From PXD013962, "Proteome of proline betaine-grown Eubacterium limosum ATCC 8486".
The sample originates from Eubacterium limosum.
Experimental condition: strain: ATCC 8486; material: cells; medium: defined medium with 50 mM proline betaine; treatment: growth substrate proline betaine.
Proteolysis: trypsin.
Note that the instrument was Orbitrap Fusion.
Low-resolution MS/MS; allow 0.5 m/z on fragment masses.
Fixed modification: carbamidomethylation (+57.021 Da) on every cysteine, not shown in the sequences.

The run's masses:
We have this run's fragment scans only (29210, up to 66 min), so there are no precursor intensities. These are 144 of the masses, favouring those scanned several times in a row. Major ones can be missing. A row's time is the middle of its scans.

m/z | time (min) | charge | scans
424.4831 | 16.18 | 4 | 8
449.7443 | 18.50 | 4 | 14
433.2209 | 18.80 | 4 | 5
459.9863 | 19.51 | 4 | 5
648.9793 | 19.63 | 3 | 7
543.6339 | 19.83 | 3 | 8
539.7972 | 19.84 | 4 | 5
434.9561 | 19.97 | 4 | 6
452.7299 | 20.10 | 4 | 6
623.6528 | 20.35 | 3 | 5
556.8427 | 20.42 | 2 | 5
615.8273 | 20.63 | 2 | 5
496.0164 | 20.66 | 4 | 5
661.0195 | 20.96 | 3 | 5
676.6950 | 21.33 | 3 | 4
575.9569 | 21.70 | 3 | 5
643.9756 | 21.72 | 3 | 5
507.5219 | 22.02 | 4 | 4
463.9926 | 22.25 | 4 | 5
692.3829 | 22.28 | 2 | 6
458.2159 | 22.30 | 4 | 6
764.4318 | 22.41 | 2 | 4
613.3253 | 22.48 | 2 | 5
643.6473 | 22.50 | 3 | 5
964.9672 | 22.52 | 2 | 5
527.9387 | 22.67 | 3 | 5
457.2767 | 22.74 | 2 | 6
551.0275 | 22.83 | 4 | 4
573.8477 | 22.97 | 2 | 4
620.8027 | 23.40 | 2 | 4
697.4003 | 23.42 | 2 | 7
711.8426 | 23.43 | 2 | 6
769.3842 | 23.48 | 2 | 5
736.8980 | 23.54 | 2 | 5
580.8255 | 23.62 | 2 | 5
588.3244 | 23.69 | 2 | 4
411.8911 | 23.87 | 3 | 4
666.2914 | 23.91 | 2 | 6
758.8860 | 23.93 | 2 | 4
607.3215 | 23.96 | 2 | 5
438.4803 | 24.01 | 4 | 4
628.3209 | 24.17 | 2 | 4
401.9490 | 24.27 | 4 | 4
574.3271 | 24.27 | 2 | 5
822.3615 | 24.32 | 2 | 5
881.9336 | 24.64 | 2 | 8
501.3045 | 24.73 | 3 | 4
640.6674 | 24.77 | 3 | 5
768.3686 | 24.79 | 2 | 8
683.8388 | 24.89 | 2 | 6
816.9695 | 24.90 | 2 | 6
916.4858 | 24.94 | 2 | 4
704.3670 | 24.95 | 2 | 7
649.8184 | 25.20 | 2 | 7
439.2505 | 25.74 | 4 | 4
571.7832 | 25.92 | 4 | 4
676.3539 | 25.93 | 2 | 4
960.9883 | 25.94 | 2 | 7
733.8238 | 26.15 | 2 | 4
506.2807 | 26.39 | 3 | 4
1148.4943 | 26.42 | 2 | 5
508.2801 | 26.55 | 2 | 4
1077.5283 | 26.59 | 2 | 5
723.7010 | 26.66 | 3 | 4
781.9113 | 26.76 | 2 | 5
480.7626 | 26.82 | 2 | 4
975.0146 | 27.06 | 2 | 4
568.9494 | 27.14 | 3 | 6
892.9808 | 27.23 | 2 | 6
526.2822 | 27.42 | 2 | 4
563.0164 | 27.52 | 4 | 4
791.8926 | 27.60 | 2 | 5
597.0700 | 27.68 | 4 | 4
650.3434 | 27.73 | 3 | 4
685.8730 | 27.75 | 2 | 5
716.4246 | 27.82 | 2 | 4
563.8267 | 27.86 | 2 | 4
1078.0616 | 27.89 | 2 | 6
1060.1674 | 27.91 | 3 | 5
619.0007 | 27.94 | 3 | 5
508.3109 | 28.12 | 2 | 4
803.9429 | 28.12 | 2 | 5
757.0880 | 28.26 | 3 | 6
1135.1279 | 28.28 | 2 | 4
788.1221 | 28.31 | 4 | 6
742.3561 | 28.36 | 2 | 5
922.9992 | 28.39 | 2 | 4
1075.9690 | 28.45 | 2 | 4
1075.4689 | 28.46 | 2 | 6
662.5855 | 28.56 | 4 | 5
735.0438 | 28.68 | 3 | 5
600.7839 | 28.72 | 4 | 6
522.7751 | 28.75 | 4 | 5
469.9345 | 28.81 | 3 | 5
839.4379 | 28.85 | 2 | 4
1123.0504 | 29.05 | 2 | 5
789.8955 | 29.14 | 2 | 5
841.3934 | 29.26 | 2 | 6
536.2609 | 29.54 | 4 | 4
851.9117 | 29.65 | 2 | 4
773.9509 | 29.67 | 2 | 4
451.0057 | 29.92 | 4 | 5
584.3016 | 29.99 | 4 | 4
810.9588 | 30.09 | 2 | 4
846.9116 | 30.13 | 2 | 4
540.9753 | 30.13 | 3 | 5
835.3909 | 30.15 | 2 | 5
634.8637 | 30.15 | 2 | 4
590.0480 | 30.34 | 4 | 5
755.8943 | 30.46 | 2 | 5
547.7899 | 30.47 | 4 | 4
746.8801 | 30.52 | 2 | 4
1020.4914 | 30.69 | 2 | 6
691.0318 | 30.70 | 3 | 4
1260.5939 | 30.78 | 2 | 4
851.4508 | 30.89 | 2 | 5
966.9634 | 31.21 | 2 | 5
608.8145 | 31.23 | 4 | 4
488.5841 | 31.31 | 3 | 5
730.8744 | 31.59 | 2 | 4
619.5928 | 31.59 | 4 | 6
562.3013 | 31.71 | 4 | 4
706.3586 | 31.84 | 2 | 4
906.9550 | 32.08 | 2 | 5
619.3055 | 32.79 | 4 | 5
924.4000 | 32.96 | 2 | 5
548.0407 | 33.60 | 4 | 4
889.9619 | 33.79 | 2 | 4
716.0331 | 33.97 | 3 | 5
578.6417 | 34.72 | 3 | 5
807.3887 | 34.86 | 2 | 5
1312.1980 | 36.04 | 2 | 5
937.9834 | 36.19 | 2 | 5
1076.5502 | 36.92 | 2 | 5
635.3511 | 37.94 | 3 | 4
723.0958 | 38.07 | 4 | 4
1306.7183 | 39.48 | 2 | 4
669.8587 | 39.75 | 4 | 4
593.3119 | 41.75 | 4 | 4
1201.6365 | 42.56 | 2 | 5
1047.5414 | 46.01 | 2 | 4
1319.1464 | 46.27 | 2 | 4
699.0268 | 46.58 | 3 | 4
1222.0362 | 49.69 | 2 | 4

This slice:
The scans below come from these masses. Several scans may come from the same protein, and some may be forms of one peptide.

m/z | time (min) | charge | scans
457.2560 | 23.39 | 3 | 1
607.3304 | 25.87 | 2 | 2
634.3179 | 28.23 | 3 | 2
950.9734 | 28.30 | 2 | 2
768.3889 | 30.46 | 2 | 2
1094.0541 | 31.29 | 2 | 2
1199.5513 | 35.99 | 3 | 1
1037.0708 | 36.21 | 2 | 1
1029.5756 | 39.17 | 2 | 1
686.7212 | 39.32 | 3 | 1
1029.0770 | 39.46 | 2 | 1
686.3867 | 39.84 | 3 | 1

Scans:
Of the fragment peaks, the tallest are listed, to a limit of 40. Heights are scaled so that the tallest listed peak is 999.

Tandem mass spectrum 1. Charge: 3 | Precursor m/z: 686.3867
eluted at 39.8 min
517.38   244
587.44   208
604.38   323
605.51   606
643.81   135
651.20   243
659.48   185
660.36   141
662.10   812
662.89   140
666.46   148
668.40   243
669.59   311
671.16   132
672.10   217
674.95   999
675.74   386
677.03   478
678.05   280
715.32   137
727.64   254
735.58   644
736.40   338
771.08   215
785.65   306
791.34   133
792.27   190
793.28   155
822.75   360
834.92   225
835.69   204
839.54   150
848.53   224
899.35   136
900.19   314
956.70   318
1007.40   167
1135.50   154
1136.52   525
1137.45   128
Fragment assignments: 517.38: y5 | 604.38: y6 +S | 735.58: y7 +M | 848.53: y8 +L | 672.10: y14++ | 785.65: y17++ +VGA | 834.92: y18++ +V | 587.44: b6 | 605.51: b14++ | 662.10: b15++ +L | 727.64: b16++ +M | 771.08: b17++ +S | 736.40: y7 13C
Proposed peptide: AFGIVVGAPAGIGVLMSDAALK
Confidence: fairly confident, 90%
Source protein: Microcompartment protein PduB (pduB, A0A0U3E083)

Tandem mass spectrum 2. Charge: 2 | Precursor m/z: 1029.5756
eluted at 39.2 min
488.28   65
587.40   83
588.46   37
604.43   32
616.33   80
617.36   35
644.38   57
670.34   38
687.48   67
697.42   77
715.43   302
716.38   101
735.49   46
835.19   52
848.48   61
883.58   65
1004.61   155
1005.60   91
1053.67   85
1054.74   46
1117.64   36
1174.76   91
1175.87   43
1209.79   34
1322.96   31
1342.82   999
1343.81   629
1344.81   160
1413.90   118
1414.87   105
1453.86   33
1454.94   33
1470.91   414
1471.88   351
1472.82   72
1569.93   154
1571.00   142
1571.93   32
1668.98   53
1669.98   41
Fragment assignments: 604.43: y6 | 735.49: y7 +M | 848.48: y8 +L | 1004.61: y10 +GV | 1117.64: y11 +I | 1174.76: y12 +G | 1342.82: y14 +PA | 1413.90: y15 +A | 1470.91: y16 +G | 1569.93: y17 +V | 1668.98: y18 +V | 835.19: y18++ | 488.28: b5 | 587.40: b6 +V | 644.38: b7 +G | 715.43: b8 +A | 883.58: b10 +PA | 1053.67: b12 +GI | 1209.79: b14 +GV | 1322.96: b15 +L | 697.42: b8-H2O | 616.33: a7 | 687.48: a8 | 588.46: b6 13C | 716.38: b8 13C | 1005.60: y10 13C | 1054.74: b12 13C | 1175.87: y12 13C | 1343.81: y14 13C | 1414.87: y15 13C | 1471.88: y16 13C | 1571.00: y17 13C | 1669.98: y18 13C
Proposed peptide: AFGIVVGAPAGIGVLMSDAALK selected as M+1
Confidence: confident, 99%
Source protein: Microcompartment protein PduB (pduB, A0A0U3E083)

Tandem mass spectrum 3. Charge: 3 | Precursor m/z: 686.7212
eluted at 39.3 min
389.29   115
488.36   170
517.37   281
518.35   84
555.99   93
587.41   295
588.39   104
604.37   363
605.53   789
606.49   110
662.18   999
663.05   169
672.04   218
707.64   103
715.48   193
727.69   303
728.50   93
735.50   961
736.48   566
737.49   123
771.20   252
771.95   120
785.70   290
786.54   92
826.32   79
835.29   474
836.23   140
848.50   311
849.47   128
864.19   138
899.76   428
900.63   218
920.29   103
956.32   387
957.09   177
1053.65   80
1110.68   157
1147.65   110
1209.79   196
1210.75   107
Fragment assignments: 517.37: y5 | 604.37: y6 +S | 735.50: y7 +M | 848.50: y8 +L | 672.04: y14++ | 707.64: y15++ +A | 785.70: y17++ +VG | 835.29: y18++ +V | 920.29: y20++ +GI | 389.29: b4 | 488.36: b5 +V | 587.41: b6 +V | 715.48: b8 +GA | 1053.65: b12 | 1110.68: b13 +G | 555.99: b13++ | 1209.79: b14 +V | 605.53: b14++ | 662.18: b15++ +L | 727.69: b16++ +M | 771.20: b17++ +S | 864.19: b19++ +DA | 899.76: b20++ +A | 956.32: b21++ +L | 826.32: y18-H2O++ | 518.35: y5 13C | 588.39: b6 13C | 736.48: y7 13C | 849.47: y8 13C | 1210.75: b14 13C
Proposed peptide: AFGIVVGAPAGIGVLMSDAALK selected as M+1
Confidence: confident, 99%
Source protein: Microcompartment protein PduB (pduB, A0A0U3E083)

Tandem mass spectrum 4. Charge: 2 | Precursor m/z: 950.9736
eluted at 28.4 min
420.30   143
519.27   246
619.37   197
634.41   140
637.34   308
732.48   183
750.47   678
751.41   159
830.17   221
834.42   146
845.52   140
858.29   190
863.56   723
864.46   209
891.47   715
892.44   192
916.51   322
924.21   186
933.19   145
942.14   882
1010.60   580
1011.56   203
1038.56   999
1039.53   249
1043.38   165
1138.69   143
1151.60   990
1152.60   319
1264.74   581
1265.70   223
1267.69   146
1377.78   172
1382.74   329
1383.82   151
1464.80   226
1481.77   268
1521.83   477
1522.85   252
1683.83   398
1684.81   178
Fragment assignments: 420.30: y4 | 519.27: y5 +V | 634.41: y6 +D | 834.42: y8 +AE | 891.47: y9 +G | 1038.56: y10 +F | 1151.60: y11 +I | 1264.74: y12 +I | 1377.78: y13 +L | 1464.80: y14 +S | 1521.83: y15 +G | 830.17: y16++ +H | 637.34: b8 | 750.47: b9 +I | 863.56: b10 +I | 1010.60: b11 +F | 1138.69: b13 +GA | 1267.69: b14 +E | 1382.74: b15 +D | 1481.77: b16 +V | 1683.83: b18 +SD | 619.37: b8-H2O | 732.48: b9-H2O | 845.52: b10-H2O | 942.14: parent-H2O++ | 751.41: b9 13C | 864.46: b10 13C | 892.44: y9 13C | 1011.56: b11 13C | 1039.53: y10 13C | 1152.60: y11 13C | 1265.70: y12 13C | 1383.82: b15 13C | 1522.85: y15 13C | 1684.81: b18 13C
Proposed peptide: GGAGHGSLIIFGAEDVSDAK
Confidence: confident, 99%
Source protein: Microcompartment protein PduB (pduB, A0A0U3E083)

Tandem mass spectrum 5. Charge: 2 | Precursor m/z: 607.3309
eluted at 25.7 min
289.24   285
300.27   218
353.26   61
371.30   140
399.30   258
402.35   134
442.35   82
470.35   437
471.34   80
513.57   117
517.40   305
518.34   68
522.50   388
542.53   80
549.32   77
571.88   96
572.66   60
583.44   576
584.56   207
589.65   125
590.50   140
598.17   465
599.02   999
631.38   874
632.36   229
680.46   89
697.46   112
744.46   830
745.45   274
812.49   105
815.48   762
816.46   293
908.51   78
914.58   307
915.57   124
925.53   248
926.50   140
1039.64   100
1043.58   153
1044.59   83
Fragment assignments: 289.24: y2 +NR | 402.35: y3 +L | 517.40: y4 +D | 631.38: y5 +N | 744.46: y6 +L | 815.48: y7 +A | 914.58: y8 +V | 1043.58: y9 +E | 522.50: y9++ | 571.88: y10++ +V | 300.27: b3 +AVE | 399.30: b4 +V | 470.35: b5 +A | 583.44: b6 +L | 697.46: b7 +N | 812.49: b8 +D | 925.53: b9 +L | 1039.64: b10 +N | 680.46: b7-NH3 | 908.51: b9-NH3 | 371.30: a4 | 442.35: a5 | 598.17: parent-H2O++ | 471.34: b5 13C | 518.34: y4 13C | 584.56: b6 13C | 632.36: y5 13C | 745.45: y6 13C | 816.46: y7 13C | 915.57: y8 13C | 926.50: b9 13C | 1044.59: y9 13C
Proposed peptide: AVEVALNDLNR
Confidence: confident, 99%
Source protein: Microcompartment protein PduB (pduB, A0A0U3E083)

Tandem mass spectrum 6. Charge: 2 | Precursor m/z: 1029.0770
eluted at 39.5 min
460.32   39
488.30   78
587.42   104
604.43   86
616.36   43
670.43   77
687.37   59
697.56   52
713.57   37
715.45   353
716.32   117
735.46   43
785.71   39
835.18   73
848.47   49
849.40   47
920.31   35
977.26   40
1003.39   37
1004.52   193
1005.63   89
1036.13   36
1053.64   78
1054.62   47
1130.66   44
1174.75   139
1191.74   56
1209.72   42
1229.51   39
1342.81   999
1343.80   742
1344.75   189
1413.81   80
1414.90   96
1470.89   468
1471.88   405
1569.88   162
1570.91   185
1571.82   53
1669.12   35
Same neutral mass as scan 1, in a different charge state and at about the same time. Recurring here: scan 1's b6, y6, y7, y8, y17++ and y18++.
Fragment assignments: 604.43: y6 | 735.46: y7 +M | 848.47: y8 +L | 1004.52: y10 +GV | 1174.75: y12 +GI | 1342.81: y14 +PA | 1413.81: y15 +A | 1470.89: y16 +G | 1569.88: y17 +V | 785.71: y17++ | 835.18: y18++ +V | 920.31: y20++ +GI | 488.30: b5 | 587.42: b6 +V | 715.45: b8 +GA | 1053.64: b12 | 1209.72: b14 +GV | 697.56: b8-H2O | 1191.74: b14-H2O | 460.32: a5 | 616.36: a7 | 687.37: a8 | 716.32: b8 13C | 1005.63: y10 13C | 1054.62: b12 13C | 1343.80: y14 13C | 1471.88: y16 13C | 1570.91: y17 13C
Proposed peptide: AFGIVVGAPAGIGVLMSDAALK
Confidence: confident, 99%
Source protein: Microcompartment protein PduB (pduB, A0A0U3E083)

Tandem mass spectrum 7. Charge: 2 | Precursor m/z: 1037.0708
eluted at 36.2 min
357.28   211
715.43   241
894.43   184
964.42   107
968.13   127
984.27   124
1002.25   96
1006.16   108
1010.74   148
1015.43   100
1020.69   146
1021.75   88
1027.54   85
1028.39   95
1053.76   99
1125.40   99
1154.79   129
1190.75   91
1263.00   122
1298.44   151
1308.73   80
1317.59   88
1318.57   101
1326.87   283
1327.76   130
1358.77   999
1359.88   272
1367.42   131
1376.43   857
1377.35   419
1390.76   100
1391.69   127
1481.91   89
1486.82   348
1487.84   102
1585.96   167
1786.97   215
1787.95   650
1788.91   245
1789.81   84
Against scan 6, the neutral mass is about 15.99 Da heavier. Recurring here: that scan's b8 and b12. Moved by the same mass: that scan's y10 to 1020.69, y12 to 1190.75, y14 to 1358.77, y16 to 1486.82, y17 to 1585.96.
Fragment assignments: 1020.69: y10 | 1190.75: y12 +GI | 1358.77: y14 +PA | 1486.82: y16 +GA | 1585.96: y17 +V | 715.43: b8 | 1053.76: b12 | 1028.39: parent-H2O++ | 1021.75: y10 13C | 1359.88: y14 13C | 1487.84: y16 13C
Proposed peptide: AFGIVVGAPAGIGVLM[Oxidation]SDAALK
Confidence: tentative, 60%
Runners-up: something unlisted (tentative, 40%)
Source protein: Microcompartment protein PduB (pduB, A0A0U3E083), if the peptide is right

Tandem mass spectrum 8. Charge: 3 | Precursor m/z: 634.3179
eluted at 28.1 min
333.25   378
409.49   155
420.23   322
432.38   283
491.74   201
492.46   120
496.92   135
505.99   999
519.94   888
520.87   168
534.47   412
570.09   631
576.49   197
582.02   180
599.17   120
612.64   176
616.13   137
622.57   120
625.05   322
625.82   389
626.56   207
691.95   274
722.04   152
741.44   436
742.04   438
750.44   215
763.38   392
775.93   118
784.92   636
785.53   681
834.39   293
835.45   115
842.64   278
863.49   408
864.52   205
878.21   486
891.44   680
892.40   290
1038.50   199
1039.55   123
The same neutral mass as scan 4, at another charge and at about the same time. Recurring here: scan 4's b9, b10, y4, y8, y9 and y10.
Fragment assignments: 333.25: y3 +DAK | 420.23: y4 +S | 763.38: y7 +EDV | 834.39: y8 +A | 891.44: y9 +G | 1038.50: y10 +F | 519.94: y10++ | 576.49: y11++ +I | 750.44: b9 | 863.49: b10 +I | 432.38: b10++ | 505.99: b11++ +F | 534.47: b12++ +G | 570.09: b13++ +A | 691.95: b15++ +ED | 741.44: b16++ +V | 784.92: b17++ +S | 842.64: b18++ +D | 878.21: b19++ +A | 496.92: b11-H2O++ | 775.93: b17-H2O++ | 835.45: y8 13C | 864.52: b10 13C | 892.40: y9 13C | 1039.55: y10 13C
Proposed peptide: GGAGHGSLIIFGAEDVSDAK
Confidence: confident, 99%
Source protein: Microcompartment protein PduB (pduB, A0A0U3E083)

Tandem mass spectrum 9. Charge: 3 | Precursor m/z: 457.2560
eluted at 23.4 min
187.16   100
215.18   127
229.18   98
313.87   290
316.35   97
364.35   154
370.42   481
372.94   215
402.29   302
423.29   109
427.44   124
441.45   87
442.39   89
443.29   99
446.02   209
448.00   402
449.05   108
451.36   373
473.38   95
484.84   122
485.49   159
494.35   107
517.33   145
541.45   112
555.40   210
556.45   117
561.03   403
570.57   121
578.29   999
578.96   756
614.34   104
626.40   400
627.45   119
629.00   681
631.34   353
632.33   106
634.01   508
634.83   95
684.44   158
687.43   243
Relative to scan 5, this peptide measures about 156.10 Da heavier. Shared peaks include scan 5's y3, y4 and y5. Shifted by that mass: that scan's b4 to 555.40 (b5 here), b5 to 626.40 (b6 here).
Fragment assignments: 402.29: y3 +LNR | 517.33: y4 +D | 631.34: y5 +N | 316.35: y5++ | 372.94: y6++ +L | 555.40: b5 | 626.40: b6 +A | 313.87: b6++ | 370.42: b7++ +L | 427.44: b8++ +N | 484.84: b9++ +D | 541.45: b10++ +L | 614.34: y5-NH3 | 451.36: parent-H2O+++ | 627.45: b6 13C | 632.33: y5 13C
Proposed peptide: RAVEVALNDLNR
Confidence: confident, 99%
Source protein: Microcompartment protein PduB (pduB, A0A0U3E083)

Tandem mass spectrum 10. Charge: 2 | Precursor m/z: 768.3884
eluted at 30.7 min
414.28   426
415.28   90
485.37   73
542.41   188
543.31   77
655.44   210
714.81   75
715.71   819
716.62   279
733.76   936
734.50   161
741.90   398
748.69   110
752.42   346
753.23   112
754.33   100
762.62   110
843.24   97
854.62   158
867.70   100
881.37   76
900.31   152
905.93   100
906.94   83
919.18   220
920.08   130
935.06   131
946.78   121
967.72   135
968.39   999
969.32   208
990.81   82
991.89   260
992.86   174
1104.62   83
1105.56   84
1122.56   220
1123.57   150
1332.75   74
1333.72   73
Fragment assignments: 414.28: y4 | 485.37: y5 +A | 542.41: y6 +G | 655.44: y7 +L | 881.37: b8 | 1122.56: b11 +LGA | 1332.75: b13 +PI | 1104.62: b11-H2O | 1105.56: b11-NH3 | 415.28: y4 13C | 543.31: y6 13C | 1123.57: b11 13C | 1333.72: b13 13C
Proposed peptide: ASFACNMVLGAPIGK
Confidence: fairly confident, 90%
Source protein: Microcompartment protein PduB (pduB, A0A0U3E083)

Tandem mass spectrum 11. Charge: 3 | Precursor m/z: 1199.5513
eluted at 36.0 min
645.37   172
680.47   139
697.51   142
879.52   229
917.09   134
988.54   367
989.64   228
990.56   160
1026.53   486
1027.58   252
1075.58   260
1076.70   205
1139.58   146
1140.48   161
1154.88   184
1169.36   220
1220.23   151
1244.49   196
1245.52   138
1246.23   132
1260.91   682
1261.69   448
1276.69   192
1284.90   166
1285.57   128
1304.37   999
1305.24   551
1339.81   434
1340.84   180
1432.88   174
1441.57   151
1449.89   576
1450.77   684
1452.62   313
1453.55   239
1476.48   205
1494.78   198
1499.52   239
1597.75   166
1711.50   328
Fragment assignments: 645.37: y7 | 879.52: y9 +FS | 1026.53: y10 +F | 1139.58: y11 +I | 1260.91: y24++ | 1304.37: y25++ +S | 1449.89: y28++ +GYA | 697.51: b7 | 988.54: b10 +GYA | 1075.58: b11 +S | 1285.57: b25++ | 1432.88: b27++ +FF | 1476.48: b28++ +S | 1597.75: b31++ +GDA | 1711.50: b34++ +GAV | 917.09: y17-H2O++ | 680.47: b7-NH3 | 1220.23: b24-H2O++ | 1276.69: b25-H2O++ | 1339.81: y26++ or y13-H2O | 1499.52: y29++ or b16-NH3 | 989.64: b10 13C | 1027.58: y10 13C | 1076.70: b11 13C
Proposed peptide: AANVELVGYASPDN[Deamidated]GGTQYSNESMIFFSGDAGAVR selected as M+1
Confidence: tentative, 55%
Runners-up: AANVELVGYASPDNGGTQYSN[Deamidated]ESMIFFSGDAGAVR selected as M+1 (doubtful, 30%); AANVELVGYASPDNGGTQ[Deamidated]YSNESMIFFSGDAGAVR selected as M+1 (doubtful, 5%)
Source protein: Microcompartment protein PduB (pduB, A0A0U3E083)

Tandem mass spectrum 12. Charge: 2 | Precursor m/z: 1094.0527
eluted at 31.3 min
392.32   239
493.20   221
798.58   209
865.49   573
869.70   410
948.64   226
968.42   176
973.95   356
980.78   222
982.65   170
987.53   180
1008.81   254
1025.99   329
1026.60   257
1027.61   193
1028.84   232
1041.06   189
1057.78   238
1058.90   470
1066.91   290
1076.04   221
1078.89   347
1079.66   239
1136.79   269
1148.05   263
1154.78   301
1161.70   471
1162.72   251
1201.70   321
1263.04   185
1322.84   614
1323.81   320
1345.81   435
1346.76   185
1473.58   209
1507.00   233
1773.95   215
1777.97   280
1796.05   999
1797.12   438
Fragment assignments: 392.32: y3 +PYI | 865.49: y8 | 1161.70: y12 | 1773.95: y18 | 1026.60: b10 | 1154.78: b12 +AG | 1322.84: b14 +PA | 1507.00: b16 +PS | 1796.05: b19 +STT | 1028.84: b21++ +PY | 1136.79: b12-H2O | 1777.97: b19-H2O | 1027.61: b10 13C | 1162.72: y12 13C | 1323.81: b14 13C | 1797.12: b19 13C
Proposed peptide: EVGKPALEAMAGPAPSSTTPYI
Confidence: fairly confident, 90%
Source protein: Microcompartment protein PduB (pduB, A0A0U3E083)

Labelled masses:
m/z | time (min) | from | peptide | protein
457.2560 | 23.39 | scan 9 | RAVEVALNDLNR | pduB
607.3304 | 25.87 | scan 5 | AVEVALNDLNR | pduB
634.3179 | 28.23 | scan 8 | GGAGHGSLIIFGAEDVSDAK | pduB
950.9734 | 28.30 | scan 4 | GGAGHGSLIIFGAEDVSDAK | pduB
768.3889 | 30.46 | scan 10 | ASFACNMVLGAPIGK | pduB
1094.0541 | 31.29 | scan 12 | EVGKPALEAMAGPAPSSTTPYI | pduB
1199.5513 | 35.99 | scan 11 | AANVELVGYASPDN[Deamidated]GGTQYSNESMIFFSGDAGAVR selected as M+1 (uncertain) | pduB
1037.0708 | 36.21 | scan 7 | AFGIVVGAPAGIGVLM[Oxidation]SDAALK (uncertain) | pduB, if the peptide is right
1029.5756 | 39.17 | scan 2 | AFGIVVGAPAGIGVLMSDAALK selected as M+1 | pduB
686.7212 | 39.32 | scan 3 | AFGIVVGAPAGIGVLMSDAALK selected as M+1 | pduB
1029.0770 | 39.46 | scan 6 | AFGIVVGAPAGIGVLMSDAALK | pduB
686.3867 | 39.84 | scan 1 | AFGIVVGAPAGIGVLMSDAALK | pduB

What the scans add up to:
- Scans 1, 2, 3, 4, 5, 6, 8, 9, 10, 11 and 12: 7 peptides of Microcompartment protein PduB (pduB, A0A0U3E083). These scans cover residues 109-140, 161-232 and 240-261 of its 261 residues. Scan 7 may belong here too.